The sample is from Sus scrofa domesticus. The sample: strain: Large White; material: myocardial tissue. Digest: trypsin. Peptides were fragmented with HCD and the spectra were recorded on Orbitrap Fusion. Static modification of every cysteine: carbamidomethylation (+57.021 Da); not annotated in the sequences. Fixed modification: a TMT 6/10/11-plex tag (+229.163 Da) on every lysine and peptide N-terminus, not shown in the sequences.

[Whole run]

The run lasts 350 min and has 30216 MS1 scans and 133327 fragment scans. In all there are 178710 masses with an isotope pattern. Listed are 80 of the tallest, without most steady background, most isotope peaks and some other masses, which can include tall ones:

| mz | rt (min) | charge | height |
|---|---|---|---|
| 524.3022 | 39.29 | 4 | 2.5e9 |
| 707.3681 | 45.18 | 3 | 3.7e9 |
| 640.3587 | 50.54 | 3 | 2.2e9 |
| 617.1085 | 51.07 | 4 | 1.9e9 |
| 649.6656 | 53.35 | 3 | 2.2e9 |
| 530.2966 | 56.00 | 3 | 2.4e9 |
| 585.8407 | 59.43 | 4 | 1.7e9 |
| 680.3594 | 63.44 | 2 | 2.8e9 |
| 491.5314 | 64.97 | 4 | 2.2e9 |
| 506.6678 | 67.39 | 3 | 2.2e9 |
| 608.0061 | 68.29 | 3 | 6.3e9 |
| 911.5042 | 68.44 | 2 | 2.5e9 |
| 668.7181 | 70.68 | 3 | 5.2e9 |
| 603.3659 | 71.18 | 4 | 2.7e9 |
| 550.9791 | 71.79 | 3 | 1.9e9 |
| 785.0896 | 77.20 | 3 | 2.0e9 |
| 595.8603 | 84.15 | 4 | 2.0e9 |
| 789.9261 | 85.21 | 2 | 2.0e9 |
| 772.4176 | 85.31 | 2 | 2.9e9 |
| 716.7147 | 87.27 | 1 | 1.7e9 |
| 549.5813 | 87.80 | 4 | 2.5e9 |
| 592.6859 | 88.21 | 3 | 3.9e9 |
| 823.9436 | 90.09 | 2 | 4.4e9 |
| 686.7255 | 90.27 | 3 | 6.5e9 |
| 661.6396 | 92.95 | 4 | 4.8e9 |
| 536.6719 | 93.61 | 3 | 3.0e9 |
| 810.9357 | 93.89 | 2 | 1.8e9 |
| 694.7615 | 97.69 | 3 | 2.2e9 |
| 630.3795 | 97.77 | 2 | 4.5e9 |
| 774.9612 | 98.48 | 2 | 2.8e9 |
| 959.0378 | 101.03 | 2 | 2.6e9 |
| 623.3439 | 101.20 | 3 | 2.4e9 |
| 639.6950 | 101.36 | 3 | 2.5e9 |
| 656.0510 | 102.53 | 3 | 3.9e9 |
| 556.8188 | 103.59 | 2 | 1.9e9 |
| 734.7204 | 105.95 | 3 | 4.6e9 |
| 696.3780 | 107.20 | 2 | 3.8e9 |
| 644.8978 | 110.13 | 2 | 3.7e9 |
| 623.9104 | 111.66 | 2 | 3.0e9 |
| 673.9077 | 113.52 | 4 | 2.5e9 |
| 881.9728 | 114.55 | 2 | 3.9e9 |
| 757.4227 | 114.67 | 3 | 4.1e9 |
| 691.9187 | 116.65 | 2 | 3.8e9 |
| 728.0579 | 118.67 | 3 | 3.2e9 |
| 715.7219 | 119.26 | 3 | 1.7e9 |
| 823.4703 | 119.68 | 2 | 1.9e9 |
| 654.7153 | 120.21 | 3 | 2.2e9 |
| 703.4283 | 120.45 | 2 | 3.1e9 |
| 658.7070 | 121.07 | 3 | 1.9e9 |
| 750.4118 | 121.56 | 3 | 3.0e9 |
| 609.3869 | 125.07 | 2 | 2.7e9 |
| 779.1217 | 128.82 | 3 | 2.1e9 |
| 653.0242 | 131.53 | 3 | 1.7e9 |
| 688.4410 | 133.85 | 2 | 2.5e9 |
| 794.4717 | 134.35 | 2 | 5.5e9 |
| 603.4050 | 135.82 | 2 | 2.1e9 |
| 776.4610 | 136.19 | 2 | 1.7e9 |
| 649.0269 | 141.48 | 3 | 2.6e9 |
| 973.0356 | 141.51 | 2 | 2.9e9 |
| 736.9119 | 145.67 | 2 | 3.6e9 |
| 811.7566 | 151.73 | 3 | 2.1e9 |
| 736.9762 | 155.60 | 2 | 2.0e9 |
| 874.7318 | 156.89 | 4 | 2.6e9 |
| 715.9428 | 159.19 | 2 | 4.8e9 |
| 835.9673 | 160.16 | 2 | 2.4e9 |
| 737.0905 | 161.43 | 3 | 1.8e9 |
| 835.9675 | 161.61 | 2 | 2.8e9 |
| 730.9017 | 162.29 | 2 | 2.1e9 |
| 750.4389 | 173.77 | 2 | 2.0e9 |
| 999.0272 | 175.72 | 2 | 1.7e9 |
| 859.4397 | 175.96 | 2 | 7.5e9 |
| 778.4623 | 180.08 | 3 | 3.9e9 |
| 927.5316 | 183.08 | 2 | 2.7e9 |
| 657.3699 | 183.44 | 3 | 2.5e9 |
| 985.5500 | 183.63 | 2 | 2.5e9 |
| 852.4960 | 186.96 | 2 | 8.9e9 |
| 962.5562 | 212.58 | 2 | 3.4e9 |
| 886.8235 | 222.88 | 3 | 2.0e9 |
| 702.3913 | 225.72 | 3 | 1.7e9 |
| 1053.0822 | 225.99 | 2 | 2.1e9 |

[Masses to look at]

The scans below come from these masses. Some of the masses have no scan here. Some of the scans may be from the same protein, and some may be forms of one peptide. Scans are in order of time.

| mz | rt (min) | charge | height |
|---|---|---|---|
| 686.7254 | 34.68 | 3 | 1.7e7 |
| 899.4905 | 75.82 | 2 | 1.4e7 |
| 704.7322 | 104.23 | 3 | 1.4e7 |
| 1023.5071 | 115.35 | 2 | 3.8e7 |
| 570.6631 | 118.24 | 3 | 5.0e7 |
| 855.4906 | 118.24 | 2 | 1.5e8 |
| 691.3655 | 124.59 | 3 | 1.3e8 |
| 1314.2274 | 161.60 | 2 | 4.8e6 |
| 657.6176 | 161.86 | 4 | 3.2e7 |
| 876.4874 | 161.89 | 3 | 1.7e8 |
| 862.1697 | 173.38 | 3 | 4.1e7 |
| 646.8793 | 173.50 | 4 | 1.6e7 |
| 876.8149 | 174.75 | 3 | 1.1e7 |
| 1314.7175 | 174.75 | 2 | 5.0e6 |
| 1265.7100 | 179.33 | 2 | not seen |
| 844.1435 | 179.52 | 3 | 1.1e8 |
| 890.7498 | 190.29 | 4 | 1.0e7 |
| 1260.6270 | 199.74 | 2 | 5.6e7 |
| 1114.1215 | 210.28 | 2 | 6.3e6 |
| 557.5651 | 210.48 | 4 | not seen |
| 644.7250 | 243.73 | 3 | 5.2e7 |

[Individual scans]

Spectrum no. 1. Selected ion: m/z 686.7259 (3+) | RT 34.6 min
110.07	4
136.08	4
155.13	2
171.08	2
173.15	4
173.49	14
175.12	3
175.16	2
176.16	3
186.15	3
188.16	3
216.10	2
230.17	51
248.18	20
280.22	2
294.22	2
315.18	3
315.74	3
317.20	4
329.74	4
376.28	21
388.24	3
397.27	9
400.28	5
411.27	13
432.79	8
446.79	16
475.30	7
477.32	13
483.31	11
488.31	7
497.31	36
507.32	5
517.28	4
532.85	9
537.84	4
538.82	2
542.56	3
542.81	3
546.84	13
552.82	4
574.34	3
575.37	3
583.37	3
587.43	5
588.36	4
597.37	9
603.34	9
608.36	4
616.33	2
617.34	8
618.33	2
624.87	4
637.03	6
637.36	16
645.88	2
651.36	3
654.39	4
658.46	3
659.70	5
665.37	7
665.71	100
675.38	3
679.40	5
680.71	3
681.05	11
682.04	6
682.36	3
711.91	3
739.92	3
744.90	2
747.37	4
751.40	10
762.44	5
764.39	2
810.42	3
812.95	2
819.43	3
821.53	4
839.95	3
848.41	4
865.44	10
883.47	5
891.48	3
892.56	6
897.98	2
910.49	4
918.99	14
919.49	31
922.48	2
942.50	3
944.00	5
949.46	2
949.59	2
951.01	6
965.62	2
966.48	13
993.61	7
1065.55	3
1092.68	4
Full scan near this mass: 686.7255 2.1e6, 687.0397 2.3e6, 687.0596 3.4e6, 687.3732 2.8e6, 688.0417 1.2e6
Potential peptides: {"KAYATVTNNCTK": "secure, 99%"}
From: Titin (A0A8D1CN76)
Fragment annotation: 136.08 -> imm(Y), 230.17 -> intact tag, 294.22 -> b1^2, 329.74 -> b2^2, 376.28 -> y1, 411.27 -> b3^2, 446.79 -> b4^2, 477.32 -> y2, 488.31 -> b5-H2O^2, 497.31 -> b5^2, 537.84 -> b6-H2O^2, 546.84 -> b6^2, 587.43 -> b1, 588.36 -> b7-H2O^2, 597.37 -> b7^2, 637.36 -> y3, 645.88 -> b8-NH3^2, 654.39 -> b8^2, 658.46 -> b2, 681.05 -> precursor-NH3^3, 751.40 -> y4, 821.53 -> b3, 848.41 -> y5-NH3, 865.44 -> y5, 892.56 -> b4, 949.46 -> y6-NH3, 965.62 -> a5, 966.48 -> y6, 993.61 -> b5, 1065.55 -> y7, 1092.68 -> b6
Probably mixed in: SAETEKEM(ox)ATMK/3 at m/z 687.04, with 388.24 -> b2, 507.32 -> y2, 517.28 -> b3, 608.36 -> y3, 618.33 -> b4, 679.40 -> y4, 747.37 -> b5

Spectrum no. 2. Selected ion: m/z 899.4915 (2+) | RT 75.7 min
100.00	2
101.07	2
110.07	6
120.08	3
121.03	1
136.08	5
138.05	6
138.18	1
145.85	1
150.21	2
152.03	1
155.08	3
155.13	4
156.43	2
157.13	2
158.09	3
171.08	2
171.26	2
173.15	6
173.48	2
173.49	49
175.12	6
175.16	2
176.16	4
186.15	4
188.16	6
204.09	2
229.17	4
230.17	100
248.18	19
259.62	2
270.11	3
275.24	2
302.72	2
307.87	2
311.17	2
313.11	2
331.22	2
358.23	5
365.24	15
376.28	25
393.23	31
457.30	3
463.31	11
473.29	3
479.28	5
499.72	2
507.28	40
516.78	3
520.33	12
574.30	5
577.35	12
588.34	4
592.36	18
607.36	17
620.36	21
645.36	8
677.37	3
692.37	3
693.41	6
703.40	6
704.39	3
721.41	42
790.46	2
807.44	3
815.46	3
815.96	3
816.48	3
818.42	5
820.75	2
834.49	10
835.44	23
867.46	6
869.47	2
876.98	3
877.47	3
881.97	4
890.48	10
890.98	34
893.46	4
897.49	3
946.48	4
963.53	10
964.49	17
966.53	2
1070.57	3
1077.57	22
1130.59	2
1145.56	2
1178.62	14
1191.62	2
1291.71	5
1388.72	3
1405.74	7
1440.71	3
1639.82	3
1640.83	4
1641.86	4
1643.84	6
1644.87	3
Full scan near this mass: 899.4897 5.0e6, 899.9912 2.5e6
Potential peptides: {"YNLTLENNSGSK": "secure, 99%"}
From: Titin (A0A8D1CN76)
Fragment annotation: 136.08 -> imm(Y), 230.17 -> intact tag, 365.24 -> a1, 376.28 -> y1, 393.23 -> b1, 463.31 -> y2, 479.28 -> a2, 507.28 -> b2, 520.33 -> y3, 592.36 -> a3, 607.36 -> y4, 620.36 -> b3, 693.41 -> a4, 703.40 -> b4-H2O, 704.39 -> b4-NH3, 721.41 -> b4, 816.48 -> b5-H2O, 818.42 -> y6-NH3, 834.49 -> b5, 835.44 -> y6, 890.48 -> precursor-H2O^2, 890.98 -> precursor-NH3^2, 946.48 -> y7-H2O, 963.53 -> b6, 964.49 -> y7, 1077.57 -> b7, 1178.62 -> y9, 1191.62 -> b8, 1291.71 -> y10, 1388.72 -> y11-NH3, 1405.74 -> y11

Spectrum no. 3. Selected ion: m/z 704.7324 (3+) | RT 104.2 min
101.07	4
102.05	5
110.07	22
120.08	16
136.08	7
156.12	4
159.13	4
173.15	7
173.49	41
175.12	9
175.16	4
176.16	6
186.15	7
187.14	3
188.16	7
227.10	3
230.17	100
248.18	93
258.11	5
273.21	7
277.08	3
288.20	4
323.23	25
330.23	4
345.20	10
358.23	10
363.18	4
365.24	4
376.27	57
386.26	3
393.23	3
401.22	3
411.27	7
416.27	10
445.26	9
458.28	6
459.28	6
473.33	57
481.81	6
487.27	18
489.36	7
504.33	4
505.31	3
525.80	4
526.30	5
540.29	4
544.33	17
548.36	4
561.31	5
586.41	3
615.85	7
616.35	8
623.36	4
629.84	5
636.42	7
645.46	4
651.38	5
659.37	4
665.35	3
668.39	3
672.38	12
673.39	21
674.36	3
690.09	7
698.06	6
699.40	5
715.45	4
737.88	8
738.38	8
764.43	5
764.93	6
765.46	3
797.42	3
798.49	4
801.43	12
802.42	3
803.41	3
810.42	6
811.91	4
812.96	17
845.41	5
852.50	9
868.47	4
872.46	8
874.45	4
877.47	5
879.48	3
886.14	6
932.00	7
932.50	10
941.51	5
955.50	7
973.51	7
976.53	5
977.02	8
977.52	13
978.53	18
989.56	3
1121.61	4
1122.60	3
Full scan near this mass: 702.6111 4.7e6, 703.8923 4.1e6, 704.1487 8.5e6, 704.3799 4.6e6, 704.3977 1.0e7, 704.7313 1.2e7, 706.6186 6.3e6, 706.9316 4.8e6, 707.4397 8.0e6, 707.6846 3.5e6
Potential peptides: {"QEPPEIELDADLRK at M+1": "probable, 95%"}
From: Titin (A0A8D1CN76)
Fragment annotation: 101.07 -> imm(Q), 102.05 -> imm(E), 230.17 -> intact tag, 323.23 -> y3^2, 330.23 -> a1, 358.23 -> b1, 376.27 -> y1, 416.27 -> y5^2, 459.28 -> a2, 487.27 -> b2, 645.46 -> y3, 651.38 -> y9^2, 764.43 -> y11^2, 764.93 -> y11^2 13C, 810.42 -> b5, 812.96 -> y12^2, 877.47 -> y13^2

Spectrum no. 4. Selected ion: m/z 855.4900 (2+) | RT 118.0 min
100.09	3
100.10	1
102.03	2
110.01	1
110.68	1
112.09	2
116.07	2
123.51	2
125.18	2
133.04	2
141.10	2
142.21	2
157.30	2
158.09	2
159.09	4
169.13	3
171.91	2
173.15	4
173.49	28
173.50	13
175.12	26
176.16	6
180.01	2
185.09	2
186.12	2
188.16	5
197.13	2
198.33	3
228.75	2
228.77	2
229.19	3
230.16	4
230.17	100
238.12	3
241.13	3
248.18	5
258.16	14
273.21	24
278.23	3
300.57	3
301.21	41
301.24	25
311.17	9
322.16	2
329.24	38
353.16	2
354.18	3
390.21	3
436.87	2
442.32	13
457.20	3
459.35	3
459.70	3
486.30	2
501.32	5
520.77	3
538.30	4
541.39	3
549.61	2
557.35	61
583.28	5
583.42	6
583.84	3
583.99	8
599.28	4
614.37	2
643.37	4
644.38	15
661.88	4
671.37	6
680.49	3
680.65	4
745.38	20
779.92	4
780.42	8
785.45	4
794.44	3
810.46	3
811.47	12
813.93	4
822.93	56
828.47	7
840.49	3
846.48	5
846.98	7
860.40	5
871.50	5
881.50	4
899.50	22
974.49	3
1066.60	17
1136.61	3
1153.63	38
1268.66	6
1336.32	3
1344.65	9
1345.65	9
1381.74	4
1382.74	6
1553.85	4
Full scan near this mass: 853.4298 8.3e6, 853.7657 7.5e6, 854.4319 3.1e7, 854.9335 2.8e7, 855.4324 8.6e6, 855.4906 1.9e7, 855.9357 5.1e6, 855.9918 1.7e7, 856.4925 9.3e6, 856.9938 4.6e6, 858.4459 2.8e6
Potential peptides: {"VLDSPSAPVNLNVR": "secure, 99%"}
From: Titin (A0A8D1CN76)
Fragment annotation: 112.09 -> imm(R-NH3), 158.09 -> y1-NH3, 175.12 -> y1, 230.17 -> intact tag, 301.24 -> a1, 311.17 -> int(PVN), 329.24 -> b1, 442.32 -> b2, 501.32 -> y4, 538.30 -> int(PVNLN), 557.35 -> b3, 644.38 -> b4, 794.44 -> y7-NH3, 810.46 -> b6-H2O, 811.47 -> y7, 828.47 -> b6, 846.48 -> precursor-H2O^2, 846.98 -> precursor-NH3^2, 871.50 -> a7, 881.50 -> b7-H2O, 899.50 -> b7, 1066.60 -> y10, 1136.61 -> y11-NH3, 1153.63 -> y11, 1268.66 -> y12, 1381.74 -> y13, 1382.74 -> y13 13C

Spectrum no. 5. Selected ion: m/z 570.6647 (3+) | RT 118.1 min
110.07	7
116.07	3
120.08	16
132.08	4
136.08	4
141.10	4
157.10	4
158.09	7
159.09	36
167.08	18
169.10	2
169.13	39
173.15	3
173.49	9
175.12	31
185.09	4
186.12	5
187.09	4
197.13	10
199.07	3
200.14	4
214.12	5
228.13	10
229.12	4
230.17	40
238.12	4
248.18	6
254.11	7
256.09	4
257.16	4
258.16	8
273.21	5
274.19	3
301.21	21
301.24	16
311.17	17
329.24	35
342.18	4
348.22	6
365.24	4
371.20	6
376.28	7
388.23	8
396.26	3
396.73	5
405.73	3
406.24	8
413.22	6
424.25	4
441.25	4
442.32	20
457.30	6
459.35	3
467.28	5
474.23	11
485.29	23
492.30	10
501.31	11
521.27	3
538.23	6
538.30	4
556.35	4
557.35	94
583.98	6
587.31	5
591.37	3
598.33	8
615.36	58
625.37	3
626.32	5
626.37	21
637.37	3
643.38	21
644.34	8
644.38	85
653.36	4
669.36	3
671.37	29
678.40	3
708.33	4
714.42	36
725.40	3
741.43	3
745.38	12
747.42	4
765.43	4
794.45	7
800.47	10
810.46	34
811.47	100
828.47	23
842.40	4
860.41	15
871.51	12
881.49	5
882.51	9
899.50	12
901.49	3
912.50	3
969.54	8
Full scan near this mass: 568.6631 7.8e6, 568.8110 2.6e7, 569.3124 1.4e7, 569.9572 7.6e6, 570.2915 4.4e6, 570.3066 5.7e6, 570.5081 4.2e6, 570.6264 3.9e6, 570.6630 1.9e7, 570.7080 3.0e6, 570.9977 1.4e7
The same neutral mass as scan 4, in a different charge state and at about the same time. The peaks in common include scan 4's b2, b3, b4, b6, b7, y1, y4 and y7.
Potential peptides: {"VLDSPSAPVNLNVR": "secure, 99%"}
From: Titin (A0A8D1CN76)
Fragment annotation: 141.10 -> int(AP-CO), 157.10 -> int(SP-CO), 158.09 -> y1-NH3, 167.08 -> int(SP-H2O), 169.10 -> int(AP), 169.13 -> int(PV-CO), 175.12 -> y1, 185.09 -> int(SP), 186.12 -> int(VN-CO), 197.13 -> int(PV), 200.14 -> int(NL-CO), 214.12 -> int(VN), 228.13 -> int(NL), 229.12 -> int(LD), 230.17 -> intact tag, 257.16 -> y2-NH3, 274.19 -> y2, 301.24 -> a1, 311.17 -> int(PVN), 329.24 -> b1, 342.18 -> int(NLN), 371.20 -> y3-NH3, 388.23 -> y3, 406.24 -> y7^2, 424.25 -> int(PVNL), 441.25 -> int(VNLN), 442.32 -> b2, 501.31 -> y4, 538.30 -> int(PVNLN), 557.35 -> b3, 598.33 -> y5-NH3, 615.36 -> y5, 626.32 -> y12-NH3^2, 626.37 -> b4-H2O, 637.37 -> int(PVNLNV), 644.38 -> b4, 714.42 -> y6, 741.43 -> b5, 794.45 -> y7-NH3, 800.47 -> a6, 810.46 -> b6-H2O, 811.47 -> y7, 828.47 -> b6, 871.51 -> a7, 881.49 -> b7-H2O, 882.51 -> y8, 899.50 -> b7, 969.54 -> y9
Probably mixed in: APSWIDTGLSEM(ox)R/3 at m/z 569.96, with 485.29 -> b3, 538.23 -> y4, 671.37 -> b4, 708.33 -> y6

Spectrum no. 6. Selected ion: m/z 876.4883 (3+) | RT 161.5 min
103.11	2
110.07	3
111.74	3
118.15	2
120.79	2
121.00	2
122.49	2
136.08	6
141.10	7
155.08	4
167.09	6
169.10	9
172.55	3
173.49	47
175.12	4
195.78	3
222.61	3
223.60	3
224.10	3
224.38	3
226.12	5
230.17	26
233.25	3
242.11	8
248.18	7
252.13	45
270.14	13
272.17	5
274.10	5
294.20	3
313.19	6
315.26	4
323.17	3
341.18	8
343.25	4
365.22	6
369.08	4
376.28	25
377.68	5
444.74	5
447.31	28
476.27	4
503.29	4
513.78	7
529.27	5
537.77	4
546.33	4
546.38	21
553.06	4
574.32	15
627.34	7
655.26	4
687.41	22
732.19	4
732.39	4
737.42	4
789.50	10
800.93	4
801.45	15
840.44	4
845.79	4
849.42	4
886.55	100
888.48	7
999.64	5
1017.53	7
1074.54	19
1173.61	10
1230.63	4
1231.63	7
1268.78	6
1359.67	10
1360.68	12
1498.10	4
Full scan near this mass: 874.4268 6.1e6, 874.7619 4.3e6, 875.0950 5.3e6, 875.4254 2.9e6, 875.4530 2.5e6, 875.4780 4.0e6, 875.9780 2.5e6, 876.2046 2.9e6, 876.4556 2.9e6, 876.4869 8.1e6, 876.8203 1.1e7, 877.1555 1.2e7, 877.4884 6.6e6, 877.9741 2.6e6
Potential peptides: {"ICAINSEGVGEPATIPGSVVAK": "secure, 99%"}
From: Titin (A0A8D1CN76)
Fragment annotation: 141.10 -> int(PA-CO), 155.08 -> int(PG), 169.10 -> int(PA), 224.10 -> int(PGS-H2O), 230.17 -> intact tag, 242.11 -> int(PGS), 252.13 -> int(PAT-H2O), 270.14 -> int(PAT), 274.10 -> int(SEG), 315.26 -> a1, 341.18 -> int(PGSV), 343.25 -> b1, 376.28 -> y1, 447.31 -> y2, 503.29 -> b2, 546.38 -> y3, 574.32 -> b3, 687.41 -> b4, 789.50 -> y6, 801.45 -> b5, 886.55 -> y7, 888.48 -> b6, 999.64 -> y8, 1017.53 -> b7, 1074.54 -> b8, 1173.61 -> b9, 1230.63 -> b10, 1268.78 -> y11, 1359.67 -> b11, 1360.68 -> b11 13C

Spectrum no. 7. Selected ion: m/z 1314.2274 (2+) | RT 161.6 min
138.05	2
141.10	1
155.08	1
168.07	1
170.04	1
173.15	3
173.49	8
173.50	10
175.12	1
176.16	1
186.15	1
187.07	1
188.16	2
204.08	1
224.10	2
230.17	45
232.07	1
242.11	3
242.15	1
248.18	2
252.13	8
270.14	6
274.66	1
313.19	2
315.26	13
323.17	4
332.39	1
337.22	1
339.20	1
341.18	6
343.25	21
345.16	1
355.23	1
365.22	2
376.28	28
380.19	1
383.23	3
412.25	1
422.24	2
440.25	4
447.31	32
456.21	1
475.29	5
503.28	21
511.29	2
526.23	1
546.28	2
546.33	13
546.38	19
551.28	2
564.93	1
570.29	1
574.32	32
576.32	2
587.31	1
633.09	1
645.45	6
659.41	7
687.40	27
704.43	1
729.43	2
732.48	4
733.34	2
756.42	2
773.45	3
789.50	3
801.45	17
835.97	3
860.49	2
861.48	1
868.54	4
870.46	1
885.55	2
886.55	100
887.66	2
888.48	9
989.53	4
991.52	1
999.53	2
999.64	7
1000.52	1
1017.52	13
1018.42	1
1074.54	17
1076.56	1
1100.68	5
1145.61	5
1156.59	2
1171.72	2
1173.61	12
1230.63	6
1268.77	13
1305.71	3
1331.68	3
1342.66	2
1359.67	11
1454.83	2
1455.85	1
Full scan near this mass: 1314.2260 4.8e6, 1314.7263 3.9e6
Same neutral mass as scan 6, at another charge and at about the same time. Recurring here: that scan's b11, y1, y2, y3, y6, y7, y8 and y11.
Potential peptides: {"ICAINSEGVGEPATIPGSVVAK": "secure, 99%"}
From: Titin (A0A8D1CN76)
Fragment annotation: 155.08 -> int(PG), 187.07 -> int(EG), 204.08 -> int(CA-CO), 224.10 -> int(PGS-H2O), 230.17 -> intact tag, 232.07 -> int(CA), 242.11 -> int(PGS), 252.13 -> int(PAT-H2O), 270.14 -> int(PAT), 315.26 -> a1, 341.18 -> int(PGSV), 343.25 -> b1, 345.16 -> int(CAI), 376.28 -> y1, 383.23 -> int(PATI), 440.25 -> int(PGSVV), 447.31 -> y2, 475.29 -> a2, 503.28 -> b2, 511.29 -> int(PGSVVA), 546.33 -> a3, 546.38 -> y3, 574.32 -> b3, 645.45 -> y4, 659.41 -> a4, 687.40 -> b4, 732.48 -> y5, 773.45 -> a5, 789.50 -> y6, 801.45 -> b5, 860.49 -> a6, 861.48 -> y16-H2O^2, 868.54 -> y7-H2O, 870.46 -> b6-H2O, 886.55 -> y7, 888.48 -> b6, 989.53 -> a7, 999.64 -> y8, 1017.52 -> b7, 1074.54 -> b8, 1100.68 -> y9, 1145.61 -> a9, 1156.59 -> b9-NH3, 1171.72 -> y10, 1173.61 -> b9, 1230.63 -> b10, 1268.77 -> y11, 1305.71 -> precursor-NH3^2, 1331.68 -> a11, 1342.66 -> b11-NH3, 1359.67 -> b11, 1454.83 -> y13

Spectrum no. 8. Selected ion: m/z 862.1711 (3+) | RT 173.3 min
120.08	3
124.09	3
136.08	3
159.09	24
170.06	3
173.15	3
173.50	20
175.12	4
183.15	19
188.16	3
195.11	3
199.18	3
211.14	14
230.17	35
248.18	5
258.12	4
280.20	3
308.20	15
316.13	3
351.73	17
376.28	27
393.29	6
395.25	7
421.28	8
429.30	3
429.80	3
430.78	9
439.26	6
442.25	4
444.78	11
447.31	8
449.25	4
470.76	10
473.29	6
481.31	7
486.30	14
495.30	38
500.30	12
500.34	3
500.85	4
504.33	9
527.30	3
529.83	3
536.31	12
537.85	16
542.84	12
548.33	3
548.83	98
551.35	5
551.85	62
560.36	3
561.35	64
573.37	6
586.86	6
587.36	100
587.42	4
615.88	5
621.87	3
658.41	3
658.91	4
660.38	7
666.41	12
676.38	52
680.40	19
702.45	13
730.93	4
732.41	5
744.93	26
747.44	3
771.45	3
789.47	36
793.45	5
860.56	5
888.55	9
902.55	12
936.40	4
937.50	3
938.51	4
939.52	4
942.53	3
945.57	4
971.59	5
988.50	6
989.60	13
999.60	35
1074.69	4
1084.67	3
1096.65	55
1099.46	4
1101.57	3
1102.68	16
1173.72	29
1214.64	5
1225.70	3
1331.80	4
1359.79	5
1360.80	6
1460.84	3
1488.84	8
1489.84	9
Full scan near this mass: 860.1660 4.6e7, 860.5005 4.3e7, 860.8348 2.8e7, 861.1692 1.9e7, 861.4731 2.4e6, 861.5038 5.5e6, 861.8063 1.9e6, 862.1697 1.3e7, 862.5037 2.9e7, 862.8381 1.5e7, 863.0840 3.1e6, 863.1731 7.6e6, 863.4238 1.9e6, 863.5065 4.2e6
Potential peptides: {"KDSVTLAWEPPLIDGGAK": "secure, 99%"}
From: Titin (A0A8D1CN76)
Fragment annotation: 159.09 -> imm(W), 183.15 -> int(PL-CO), 195.11 -> int(PP), 211.14 -> int(PL), 230.17 -> intact tag, 258.12 -> int(AW), 308.20 -> int(PPL), 316.13 -> int(WE), 351.73 -> b2^2, 376.28 -> y1, 395.25 -> b3^2, 421.28 -> int(PPLI), 429.30 -> y2-H2O, 439.26 -> int(PLID), 444.78 -> b4^2, 447.31 -> y2, 486.30 -> b5-H2O^2, 495.30 -> b5^2, 500.30 -> y8^2, 504.33 -> y3, 536.31 -> int(PPLID), 542.84 -> b6-H2O^2, 548.83 -> y9^2, 551.85 -> b6^2, 561.35 -> y4, 587.36 -> b7^2, 587.42 -> b1, 676.38 -> y5, 680.40 -> b8^2, 702.45 -> b2, 744.93 -> b9^2, 771.45 -> y6-H2O, 789.47 -> y6, 793.45 -> b10^2, 860.56 -> a4, 888.55 -> b4, 902.55 -> y7, 971.59 -> b5-H2O, 989.60 -> b5, 999.60 -> y8, 1074.69 -> a6, 1084.67 -> b6-H2O, 1096.65 -> y9, 1102.68 -> b6, 1173.72 -> b7, 1225.70 -> y10, 1331.80 -> a8, 1359.79 -> b8, 1360.80 -> b8 13C, 1460.84 -> a9, 1488.84 -> b9, 1489.84 -> b9 13C
Probably mixed in: LTESPCALVASQYGWSGNMER/3 at m/z 862.42, with 175.12 -> y1, 660.38 -> b4, 936.40 -> y8, 988.50 -> b7, 1099.46 -> y9, 1101.57 -> b8

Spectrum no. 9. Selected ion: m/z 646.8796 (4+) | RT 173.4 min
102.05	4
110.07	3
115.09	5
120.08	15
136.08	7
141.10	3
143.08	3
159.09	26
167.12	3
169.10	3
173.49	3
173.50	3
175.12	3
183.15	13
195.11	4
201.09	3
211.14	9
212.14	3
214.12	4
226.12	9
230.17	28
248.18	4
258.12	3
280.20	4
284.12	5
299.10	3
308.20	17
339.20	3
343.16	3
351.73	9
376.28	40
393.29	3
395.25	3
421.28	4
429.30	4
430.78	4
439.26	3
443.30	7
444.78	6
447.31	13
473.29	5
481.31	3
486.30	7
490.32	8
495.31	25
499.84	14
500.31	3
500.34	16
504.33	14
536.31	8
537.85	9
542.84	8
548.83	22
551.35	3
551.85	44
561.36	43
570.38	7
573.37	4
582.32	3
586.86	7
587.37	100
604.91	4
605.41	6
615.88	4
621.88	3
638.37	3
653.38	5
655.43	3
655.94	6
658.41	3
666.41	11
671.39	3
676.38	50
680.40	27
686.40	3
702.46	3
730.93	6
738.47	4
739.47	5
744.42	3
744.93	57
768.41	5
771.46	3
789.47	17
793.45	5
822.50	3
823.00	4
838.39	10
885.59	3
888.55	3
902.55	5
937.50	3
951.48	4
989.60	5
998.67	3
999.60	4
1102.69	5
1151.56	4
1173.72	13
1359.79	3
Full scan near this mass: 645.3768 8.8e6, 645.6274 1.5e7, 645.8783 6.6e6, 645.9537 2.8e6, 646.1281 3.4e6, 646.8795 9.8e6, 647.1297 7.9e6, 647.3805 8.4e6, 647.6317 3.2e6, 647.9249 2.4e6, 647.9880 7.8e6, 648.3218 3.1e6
Same neutral mass as scan 8, at another charge and at about the same time. Recurring here: that scan's y3, y4, y5, y6, y7, y8, y8^2 and y9^2.
Potential peptides: {"KDSVTLAWEPPLIDGGAK": "secure, 99%"}
From: Titin (A0A8D1CN76)
Fragment annotation: 102.05 -> imm(E), 159.09 -> imm(W), 167.12 -> int(PP-CO), 183.15 -> int(PL-CO), 195.11 -> int(PP), 211.14 -> int(PL), 230.17 -> intact tag, 258.12 -> int(AW), 308.20 -> int(PPL), 343.16 -> int(IDGG), 351.73 -> b2^2, 376.28 -> y1, 395.25 -> b3^2, 421.28 -> int(PPLI), 429.30 -> y2-H2O, 439.26 -> int(PLID), 444.78 -> b4^2, 447.31 -> y2, 486.30 -> b5-H2O^2, 495.31 -> b5^2, 500.31 -> y8^2, 504.33 -> y3, 536.31 -> int(PPLID), 542.84 -> b6-H2O^2, 548.83 -> y9^2, 551.85 -> b6^2, 561.36 -> y4, 587.37 -> b7^2, 671.39 -> b8-H2O^2, 676.38 -> y5, 680.40 -> b8^2, 702.46 -> b2, 744.93 -> b9^2, 771.46 -> y6-H2O, 789.47 -> y6, 793.45 -> b10^2, 888.55 -> b4, 902.55 -> y7, 989.60 -> b5, 999.60 -> y8, 1102.69 -> b6, 1173.72 -> b7
Probably mixed in: KQGLLPLTFADPADYNK/4 at m/z 645.38, with 490.32 -> y2, 653.38 -> y3, 768.41 -> y4, 885.59 -> b4, 998.67 -> b5

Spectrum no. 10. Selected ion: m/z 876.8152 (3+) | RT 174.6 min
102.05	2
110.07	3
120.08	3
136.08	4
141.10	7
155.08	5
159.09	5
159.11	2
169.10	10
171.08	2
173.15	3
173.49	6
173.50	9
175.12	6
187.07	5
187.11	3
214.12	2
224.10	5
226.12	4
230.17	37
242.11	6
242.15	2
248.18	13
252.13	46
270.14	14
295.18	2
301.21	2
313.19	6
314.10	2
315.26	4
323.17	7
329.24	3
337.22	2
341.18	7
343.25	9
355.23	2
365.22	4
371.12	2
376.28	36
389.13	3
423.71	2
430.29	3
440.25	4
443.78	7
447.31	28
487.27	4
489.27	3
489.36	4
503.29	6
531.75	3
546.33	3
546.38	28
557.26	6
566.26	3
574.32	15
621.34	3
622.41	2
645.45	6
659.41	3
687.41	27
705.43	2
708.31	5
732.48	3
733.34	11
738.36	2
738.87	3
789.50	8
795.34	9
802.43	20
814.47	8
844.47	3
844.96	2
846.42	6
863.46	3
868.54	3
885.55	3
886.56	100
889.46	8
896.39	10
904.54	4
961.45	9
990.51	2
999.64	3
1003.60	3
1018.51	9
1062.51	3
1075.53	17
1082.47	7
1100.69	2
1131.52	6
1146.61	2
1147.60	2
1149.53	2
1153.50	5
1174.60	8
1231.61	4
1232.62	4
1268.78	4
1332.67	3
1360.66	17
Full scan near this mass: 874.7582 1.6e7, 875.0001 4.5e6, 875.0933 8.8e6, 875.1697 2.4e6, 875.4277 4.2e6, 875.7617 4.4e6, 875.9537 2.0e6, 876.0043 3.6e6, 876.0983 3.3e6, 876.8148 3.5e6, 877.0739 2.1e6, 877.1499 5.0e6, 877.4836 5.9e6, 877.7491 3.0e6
Relative to scan 6, this peptide measures about 0.98 Da heavier. The peaks in common include scan 6's b4, y1, y2, y3, y6, y7, y8 and y11. Moved by the same mass: scan 6's b5 to 802.43, b6 to 889.46, b7 to 1018.51, b8 to 1075.53, b9 to 1174.60.
Potential peptides: {"ICAIN(deam)SEGVGEPATIPGSVVAK": "secure, 99%"}
From: Titin (A0A8D1CN76)
Fragment annotation: 102.05 -> imm(E), 141.10 -> int(PA-CO), 155.08 -> int(PG), 159.11 -> int(SV-CO), 169.10 -> int(PA), 187.07 -> int(EG), 187.11 -> int(SV), 214.12 -> int(GVG), 224.10 -> int(PGS-H2O), 230.17 -> intact tag, 242.11 -> int(PGS), 252.13 -> int(PAT-H2O), 270.14 -> int(PAT), 315.26 -> a1, 341.18 -> int(PGSV), 343.25 -> b1, 376.28 -> y1, 389.13 -> int(N(deam)SEG), 430.29 -> y2-NH3, 440.25 -> int(PGSVV), 443.78 -> y7^2, 447.31 -> y2, 503.29 -> b2, 546.33 -> a3, 546.38 -> y3, 574.32 -> b3, 645.45 -> y4, 659.41 -> a4, 687.41 -> b4, 732.48 -> y5, 789.50 -> y6, 802.43 -> b5, 868.54 -> y7-H2O, 886.56 -> y7, 889.46 -> b6, 990.51 -> a7, 999.64 -> y8, 1018.51 -> b7, 1075.53 -> b8, 1100.69 -> y9, 1146.61 -> a9, 1174.60 -> b9, 1231.61 -> b10, 1232.62 -> b10 13C, 1268.78 -> y11, 1332.67 -> a11, 1360.66 -> b11

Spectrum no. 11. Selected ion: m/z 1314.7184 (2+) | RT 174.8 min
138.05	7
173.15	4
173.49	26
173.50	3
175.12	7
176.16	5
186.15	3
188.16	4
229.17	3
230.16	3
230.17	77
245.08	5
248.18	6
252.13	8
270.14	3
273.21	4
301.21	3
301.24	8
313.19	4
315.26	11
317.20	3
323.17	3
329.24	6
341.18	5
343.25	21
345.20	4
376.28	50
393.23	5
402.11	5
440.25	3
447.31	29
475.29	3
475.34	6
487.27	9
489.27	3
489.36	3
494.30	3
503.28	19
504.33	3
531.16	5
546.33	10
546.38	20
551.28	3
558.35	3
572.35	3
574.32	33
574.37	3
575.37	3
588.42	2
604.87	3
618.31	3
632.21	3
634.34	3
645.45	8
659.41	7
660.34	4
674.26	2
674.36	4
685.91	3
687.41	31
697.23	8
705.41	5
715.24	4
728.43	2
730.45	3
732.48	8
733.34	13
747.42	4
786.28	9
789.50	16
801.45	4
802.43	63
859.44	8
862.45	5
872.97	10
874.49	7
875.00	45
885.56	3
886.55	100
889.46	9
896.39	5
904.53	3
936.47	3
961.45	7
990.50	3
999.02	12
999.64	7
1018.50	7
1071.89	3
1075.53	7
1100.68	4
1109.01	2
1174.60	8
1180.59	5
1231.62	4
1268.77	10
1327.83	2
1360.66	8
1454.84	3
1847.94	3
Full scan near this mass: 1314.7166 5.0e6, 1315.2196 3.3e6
Same neutral mass as scan 10, at another charge and at about the same time. Recurring here: that scan's y3, y4, y5, y6, y7, y8, y9 and y11.
Potential peptides: {"ICAIN(deam)SEGVGEPATIPGSVVAK": "secure, 99%"}
From: Titin (A0A8D1CN76)
Fragment annotation: 230.17 -> intact tag, 252.13 -> int(PAT-H2O), 270.14 -> int(PAT), 315.26 -> a1, 341.18 -> int(PGSV), 343.25 -> b1, 376.28 -> y1, 440.25 -> int(PGSVV), 447.31 -> y2, 475.29 -> a2, 503.28 -> b2, 546.33 -> a3, 546.38 -> y3, 574.32 -> b3, 645.45 -> y4, 659.41 -> a4, 687.41 -> b4, 732.48 -> y5, 789.50 -> y6, 802.43 -> b5, 886.55 -> y7, 889.46 -> b6, 990.50 -> a7, 999.64 -> y8, 1018.50 -> b7, 1075.53 -> b8, 1100.68 -> y9, 1174.60 -> b9, 1231.62 -> b10, 1268.77 -> y11, 1360.66 -> b11, 1454.84 -> y13

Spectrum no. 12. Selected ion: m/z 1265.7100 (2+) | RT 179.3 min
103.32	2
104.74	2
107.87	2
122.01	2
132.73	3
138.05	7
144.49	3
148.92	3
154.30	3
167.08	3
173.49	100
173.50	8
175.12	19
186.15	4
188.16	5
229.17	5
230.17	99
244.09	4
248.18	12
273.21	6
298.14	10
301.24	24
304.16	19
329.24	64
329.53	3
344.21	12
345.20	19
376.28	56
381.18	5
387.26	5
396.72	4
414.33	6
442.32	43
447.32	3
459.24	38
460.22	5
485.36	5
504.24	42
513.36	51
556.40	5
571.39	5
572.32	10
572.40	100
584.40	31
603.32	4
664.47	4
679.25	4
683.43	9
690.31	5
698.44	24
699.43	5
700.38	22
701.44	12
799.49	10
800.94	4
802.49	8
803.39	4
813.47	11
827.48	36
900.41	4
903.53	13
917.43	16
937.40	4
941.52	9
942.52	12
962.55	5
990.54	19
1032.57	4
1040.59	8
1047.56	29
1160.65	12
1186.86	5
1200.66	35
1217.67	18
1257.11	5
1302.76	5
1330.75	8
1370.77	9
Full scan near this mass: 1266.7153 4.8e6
Potential peptides: {"VLAANEYGIGLPAETTEPVK": "secure, 99%"}
From: Titin (A0A8D1CN76)
Fragment annotation: 230.17 -> intact tag, 244.09 -> int(NE), 298.14 -> int(PAE), 301.24 -> a1, 329.24 -> b1, 376.28 -> y1, 414.33 -> a2, 442.32 -> b2, 485.36 -> a3, 513.36 -> b3, 556.40 -> a4, 572.40 -> y3, 584.40 -> b4, 683.43 -> y4-H2O, 698.44 -> b5, 701.44 -> y4, 799.49 -> a6, 802.49 -> y5, 827.48 -> b6, 903.53 -> y6, 962.55 -> a7, 990.54 -> b7, 1032.57 -> y7, 1047.56 -> b8, 1160.65 -> b9, 1200.66 -> y9, 1217.67 -> b10, 1302.76 -> a11, 1330.75 -> b11, 1370.77 -> y11
Probably mixed in: NDLQLQVQAEQDNLADAEER/2 at m/z 1264.63, with 175.12 -> y1, 304.16 -> y2, 459.24 -> b2, 504.24 -> y4, 572.32 -> b3, 690.31 -> y6, 700.38 -> b4, 803.39 -> y7, 813.47 -> b5, 917.43 -> y8, 941.52 -> b6, 1040.59 -> b7

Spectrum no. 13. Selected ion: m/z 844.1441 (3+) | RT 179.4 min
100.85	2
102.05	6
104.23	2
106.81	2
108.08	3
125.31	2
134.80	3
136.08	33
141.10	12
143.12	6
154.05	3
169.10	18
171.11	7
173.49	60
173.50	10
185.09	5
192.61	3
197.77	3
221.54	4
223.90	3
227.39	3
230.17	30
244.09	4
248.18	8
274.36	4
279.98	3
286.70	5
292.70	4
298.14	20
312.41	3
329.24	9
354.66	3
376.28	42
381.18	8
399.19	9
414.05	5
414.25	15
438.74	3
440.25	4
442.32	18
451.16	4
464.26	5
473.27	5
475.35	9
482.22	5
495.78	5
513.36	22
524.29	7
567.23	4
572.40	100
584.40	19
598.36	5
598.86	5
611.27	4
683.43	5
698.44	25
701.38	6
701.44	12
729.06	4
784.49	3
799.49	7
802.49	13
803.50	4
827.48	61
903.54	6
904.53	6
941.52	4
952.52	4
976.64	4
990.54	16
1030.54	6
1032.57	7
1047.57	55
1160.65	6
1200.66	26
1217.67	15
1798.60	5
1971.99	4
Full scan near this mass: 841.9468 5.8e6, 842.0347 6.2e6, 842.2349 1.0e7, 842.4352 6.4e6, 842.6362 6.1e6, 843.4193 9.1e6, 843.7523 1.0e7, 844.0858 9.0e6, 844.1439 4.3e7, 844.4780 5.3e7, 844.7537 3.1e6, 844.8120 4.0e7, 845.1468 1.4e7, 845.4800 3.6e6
Same neutral mass as scan 12, at another charge and at about the same time. Recurring here: that scan's b10, y1, y3, y4, y5, y6, y7 and y9.
Potential peptides: {"VLAANEYGIGLPAETTEPVK": "secure, 99%"}
From: Titin (A0A8D1CN76)
Fragment annotation: 102.05 -> imm(E), 136.08 -> imm(Y), 141.10 -> int(PA-CO), 143.12 -> int(GI-CO), 169.10 -> int(PA), 171.11 -> int(GI), 230.17 -> intact tag, 244.09 -> int(NE), 286.70 -> y3^2, 298.14 -> int(PAE), 329.24 -> b1, 376.28 -> y1, 399.19 -> int(PAET), 442.32 -> b2, 475.35 -> y2, 513.36 -> b3, 572.40 -> y3, 584.40 -> b4, 683.43 -> y4-H2O, 698.44 -> b5, 701.44 -> y4, 799.49 -> a6, 802.49 -> y5, 827.48 -> b6, 903.54 -> y6, 904.53 -> y6 13C, 990.54 -> b7, 1030.54 -> b8-NH3, 1032.57 -> y7, 1047.57 -> b8, 1160.65 -> b9, 1200.66 -> y9, 1217.67 -> b10

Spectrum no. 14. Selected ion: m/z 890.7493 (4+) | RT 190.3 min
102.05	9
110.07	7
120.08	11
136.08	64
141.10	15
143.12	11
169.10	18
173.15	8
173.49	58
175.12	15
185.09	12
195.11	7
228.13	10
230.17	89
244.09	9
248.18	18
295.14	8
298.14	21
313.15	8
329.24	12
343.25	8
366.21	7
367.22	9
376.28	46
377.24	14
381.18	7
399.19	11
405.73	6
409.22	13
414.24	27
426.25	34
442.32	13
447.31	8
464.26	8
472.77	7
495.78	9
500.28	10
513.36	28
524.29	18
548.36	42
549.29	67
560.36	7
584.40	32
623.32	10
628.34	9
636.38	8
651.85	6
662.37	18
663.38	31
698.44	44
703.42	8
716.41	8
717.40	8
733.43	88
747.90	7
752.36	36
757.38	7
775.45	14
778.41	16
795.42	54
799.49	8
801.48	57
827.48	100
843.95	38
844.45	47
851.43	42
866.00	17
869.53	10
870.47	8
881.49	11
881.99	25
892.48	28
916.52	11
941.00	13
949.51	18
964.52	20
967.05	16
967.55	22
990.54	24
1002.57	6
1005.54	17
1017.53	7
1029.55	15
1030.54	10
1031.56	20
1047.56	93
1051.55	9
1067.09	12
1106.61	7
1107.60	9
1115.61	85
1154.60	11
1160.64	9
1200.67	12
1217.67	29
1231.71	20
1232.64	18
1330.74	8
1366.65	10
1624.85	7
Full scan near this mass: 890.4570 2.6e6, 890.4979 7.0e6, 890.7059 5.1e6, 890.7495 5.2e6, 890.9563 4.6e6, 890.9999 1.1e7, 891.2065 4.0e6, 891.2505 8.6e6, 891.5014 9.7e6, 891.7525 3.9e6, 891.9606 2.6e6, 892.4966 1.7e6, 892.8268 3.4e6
Relative to scan 13, the neutral mass is about 1029.56 Da heavier. The peaks in common include that scan's b3, b4, b5, b6, b7, b8, b9 and b10. Moved by the same mass, divided by the ion's charge: that scan's y3^2 to 801.48 (y13^2 here).
Potential peptides: {"VLAANEYGIGLPAETTEPVKVSEPPLPPGR": "secure, 99%"}
From: Titin (A0A8D1CN76)
Fragment annotation: 102.05 -> imm(E), 136.08 -> imm(Y), 141.10 -> int(PA-CO), 169.10 -> int(PA), 175.12 -> y1, 195.11 -> int(PP), 228.13 -> int(GIG), 230.17 -> intact tag, 244.09 -> int(NE), 298.14 -> int(PAE), 329.24 -> b1, 367.22 -> y7^2, 399.19 -> int(PAET), 409.22 -> y4-NH3, 426.25 -> y4, 442.32 -> b2, 513.36 -> b3, 584.40 -> b4, 636.38 -> y6, 698.44 -> b5, 703.42 -> y11^2, 716.41 -> y7-NH3, 733.43 -> y7, 799.49 -> a6, 801.48 -> y13^2, 827.48 -> b6, 866.00 -> y14^2, 869.53 -> int(PVKVSE), 916.52 -> y15^2, 949.51 -> y9, 967.05 -> y16^2, 967.55 -> y16^2 13C, 990.54 -> b7, 1029.55 -> b8-H2O, 1030.54 -> b8-NH3, 1031.56 -> y17^2, 1047.56 -> b8, 1067.09 -> y18^2, 1106.61 -> y19-H2O^2, 1115.61 -> y19^2, 1160.64 -> b9, 1200.67 -> y21^2, 1217.67 -> b10

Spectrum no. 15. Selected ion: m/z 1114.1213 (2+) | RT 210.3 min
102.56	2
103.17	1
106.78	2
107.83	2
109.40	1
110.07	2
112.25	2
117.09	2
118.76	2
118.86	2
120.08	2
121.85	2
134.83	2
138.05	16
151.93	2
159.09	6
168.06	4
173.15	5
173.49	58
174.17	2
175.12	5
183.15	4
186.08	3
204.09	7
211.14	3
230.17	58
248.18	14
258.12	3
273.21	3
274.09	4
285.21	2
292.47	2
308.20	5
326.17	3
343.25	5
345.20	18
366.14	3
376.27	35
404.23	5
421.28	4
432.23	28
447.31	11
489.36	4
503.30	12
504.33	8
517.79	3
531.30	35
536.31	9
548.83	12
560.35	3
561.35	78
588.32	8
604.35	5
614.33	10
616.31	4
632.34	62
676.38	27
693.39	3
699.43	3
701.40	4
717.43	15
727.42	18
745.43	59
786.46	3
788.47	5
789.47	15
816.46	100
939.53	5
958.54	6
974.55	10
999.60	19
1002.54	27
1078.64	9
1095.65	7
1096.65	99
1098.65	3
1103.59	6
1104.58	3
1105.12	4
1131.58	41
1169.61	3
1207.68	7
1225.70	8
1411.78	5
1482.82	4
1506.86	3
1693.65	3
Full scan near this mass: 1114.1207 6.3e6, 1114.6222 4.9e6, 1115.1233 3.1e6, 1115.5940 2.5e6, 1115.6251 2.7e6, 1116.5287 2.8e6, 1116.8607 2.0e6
Against scan 9, this peptide measures about 357.26 Da lighter. Recurring here: scan 9's y1, y2, y3, y4, y5, y6, y8 and y9^2. Moved by the same mass: scan 9's b2 to 345.20 (b1 here), b4 to 531.30 (b3 here), b5 to 632.34 (b4 here), b6 to 745.43 (b5 here), b7 to 816.46 (b6 here).
Potential peptides: {"DSVTLAWEPPLIDGGAK": "secure, 99%"}
From: Titin (A0A8D1CN76)
Fragment annotation: 159.09 -> imm(W), 183.15 -> int(PL-CO), 211.14 -> int(PL), 230.17 -> intact tag, 258.12 -> int(AW), 308.20 -> int(PPL), 345.20 -> b1, 376.27 -> y1, 404.23 -> a2, 421.28 -> int(PPLI), 432.23 -> b2, 447.31 -> y2, 503.30 -> a3, 504.33 -> y3, 531.30 -> b3, 536.31 -> int(PPLID), 548.83 -> y9^2, 561.35 -> y4, 604.35 -> y10-H2O^2, 614.33 -> b4-H2O, 632.34 -> b4, 676.38 -> y5, 717.43 -> a5, 727.42 -> b5-H2O, 745.43 -> b5, 788.47 -> a6, 789.47 -> y6, 816.46 -> b6, 974.55 -> a7, 999.60 -> y8, 1002.54 -> b7, 1078.64 -> y9-H2O, 1096.65 -> y9, 1103.59 -> a8, 1105.12 -> precursor-H2O^2, 1131.58 -> b8, 1207.68 -> y10-H2O, 1225.70 -> y10, 1411.78 -> y11, 1482.82 -> y12

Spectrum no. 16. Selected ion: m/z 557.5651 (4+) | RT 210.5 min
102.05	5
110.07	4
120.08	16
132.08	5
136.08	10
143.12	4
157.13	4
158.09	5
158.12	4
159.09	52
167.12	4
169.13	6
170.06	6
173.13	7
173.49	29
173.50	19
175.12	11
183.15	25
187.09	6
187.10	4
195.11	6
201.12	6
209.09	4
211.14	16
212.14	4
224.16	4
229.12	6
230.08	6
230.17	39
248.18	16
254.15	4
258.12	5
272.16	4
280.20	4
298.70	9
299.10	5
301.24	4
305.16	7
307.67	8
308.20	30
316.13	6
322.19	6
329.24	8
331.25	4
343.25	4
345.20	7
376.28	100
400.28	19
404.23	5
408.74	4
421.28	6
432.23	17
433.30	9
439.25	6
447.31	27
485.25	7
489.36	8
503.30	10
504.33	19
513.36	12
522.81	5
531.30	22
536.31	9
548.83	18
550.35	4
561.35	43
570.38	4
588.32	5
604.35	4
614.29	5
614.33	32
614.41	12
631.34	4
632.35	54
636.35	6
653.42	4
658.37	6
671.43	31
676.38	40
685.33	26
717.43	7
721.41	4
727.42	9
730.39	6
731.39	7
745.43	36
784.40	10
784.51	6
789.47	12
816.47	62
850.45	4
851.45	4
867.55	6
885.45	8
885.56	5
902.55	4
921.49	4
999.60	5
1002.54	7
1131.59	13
The same neutral mass as scan 15, in a different charge state and at about the same time. Shared peaks include that scan's y1, y2, y3, y4, y5, y6, y8 and y9^2.
Potential peptides: {"DSVTLAWEPPLIDGGAK": "secure, 99%"}
From: Titin (A0A8D1CN76)
Fragment annotation: 102.05 -> imm(E), 159.09 -> imm(W), 167.12 -> int(PP-CO), 173.13 -> int(VT-CO), 183.15 -> int(PL-CO), 195.11 -> int(PP), 201.12 -> int(VT), 211.14 -> int(PL), 224.16 -> y2^2, 229.12 -> int(ID), 230.08 -> int(DGG), 230.17 -> intact tag, 258.12 -> int(AW), 308.20 -> int(PPL), 316.13 -> int(WE), 345.20 -> b1, 376.28 -> y1, 404.23 -> a2, 421.28 -> int(PPLI), 432.23 -> b2, 439.25 -> int(PLID), 447.31 -> y2, 503.30 -> a3, 504.33 -> y3, 531.30 -> b3, 536.31 -> int(PPLID), 548.83 -> y9^2, 561.35 -> y4, 604.35 -> y10-H2O^2, 614.33 -> b4-H2O, 632.35 -> b4, 658.37 -> y5-H2O, 676.38 -> y5, 717.43 -> a5, 727.42 -> b5-H2O, 745.43 -> b5, 789.47 -> y6, 816.47 -> b6, 902.55 -> y7, 999.60 -> y8, 1002.54 -> b7, 1131.59 -> b8
Probably mixed in: VALTGLTVAEYFR/3 at m/z 556.99, with 175.12 -> y1, 322.19 -> y2, 400.28 -> b2, 485.25 -> y3, 513.36 -> b3, 614.29 -> y4, 614.41 -> b4, 671.43 -> b5, 685.33 -> y5, 784.40 -> y6, 784.51 -> b6, 885.45 -> y7, 885.56 -> b7

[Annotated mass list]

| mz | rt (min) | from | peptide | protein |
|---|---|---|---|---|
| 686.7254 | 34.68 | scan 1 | KAYATVTNNCTK | Titin (A0A8D1CN76) |
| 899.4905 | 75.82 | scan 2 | YNLTLENNSGSK | Titin (A0A8D1CN76) |
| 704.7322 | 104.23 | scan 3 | QEPPEIELDADLRK at M+1 | Titin (A0A8D1CN76) |
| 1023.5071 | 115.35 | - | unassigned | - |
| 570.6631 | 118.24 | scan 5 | VLDSPSAPVNLNVR | Titin (A0A8D1CN76) |
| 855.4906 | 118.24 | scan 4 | VLDSPSAPVNLNVR | Titin (A0A8D1CN76) |
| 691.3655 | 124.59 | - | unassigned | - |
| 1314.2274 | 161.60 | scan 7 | ICAINSEGVGEPATIPGSVVAK | Titin (A0A8D1CN76) |
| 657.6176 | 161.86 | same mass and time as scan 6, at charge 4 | ICAINSEGVGEPATIPGSVVAK | Titin (A0A8D1CN76) |
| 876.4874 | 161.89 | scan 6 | ICAINSEGVGEPATIPGSVVAK | Titin (A0A8D1CN76) |
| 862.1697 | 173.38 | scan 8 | KDSVTLAWEPPLIDGGAK | Titin (A0A8D1CN76) |
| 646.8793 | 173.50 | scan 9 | KDSVTLAWEPPLIDGGAK | Titin (A0A8D1CN76) |
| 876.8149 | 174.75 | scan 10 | ICAIN(deam)SEGVGEPATIPGSVVAK | Titin (A0A8D1CN76) |
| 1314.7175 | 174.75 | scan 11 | ICAIN(deam)SEGVGEPATIPGSVVAK | Titin (A0A8D1CN76) |
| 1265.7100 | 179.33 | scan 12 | VLAANEYGIGLPAETTEPVK | Titin (A0A8D1CN76) |
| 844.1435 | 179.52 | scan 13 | VLAANEYGIGLPAETTEPVK | Titin (A0A8D1CN76) |
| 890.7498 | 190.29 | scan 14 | VLAANEYGIGLPAETTEPVKVSEPPLPPGR | Titin (A0A8D1CN76) |
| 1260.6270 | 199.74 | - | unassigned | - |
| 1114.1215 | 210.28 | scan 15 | DSVTLAWEPPLIDGGAK | Titin (A0A8D1CN76) |
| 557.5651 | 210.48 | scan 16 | DSVTLAWEPPLIDGGAK | Titin (A0A8D1CN76) |
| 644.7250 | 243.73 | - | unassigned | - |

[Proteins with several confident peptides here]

- Scans 1, 2, 3, 4, 5, 6, 7, 8, 9, 10, 11, 12, 13, 14, 15 and 16: 9 peptides of Titin (A0A8D1CN76). These scans cover residues 18675-18696, 18699-18712, 18773-18784, 18792-18805, 18809-18826, 18840-18851 and 18869-18898 of its 27023 residues.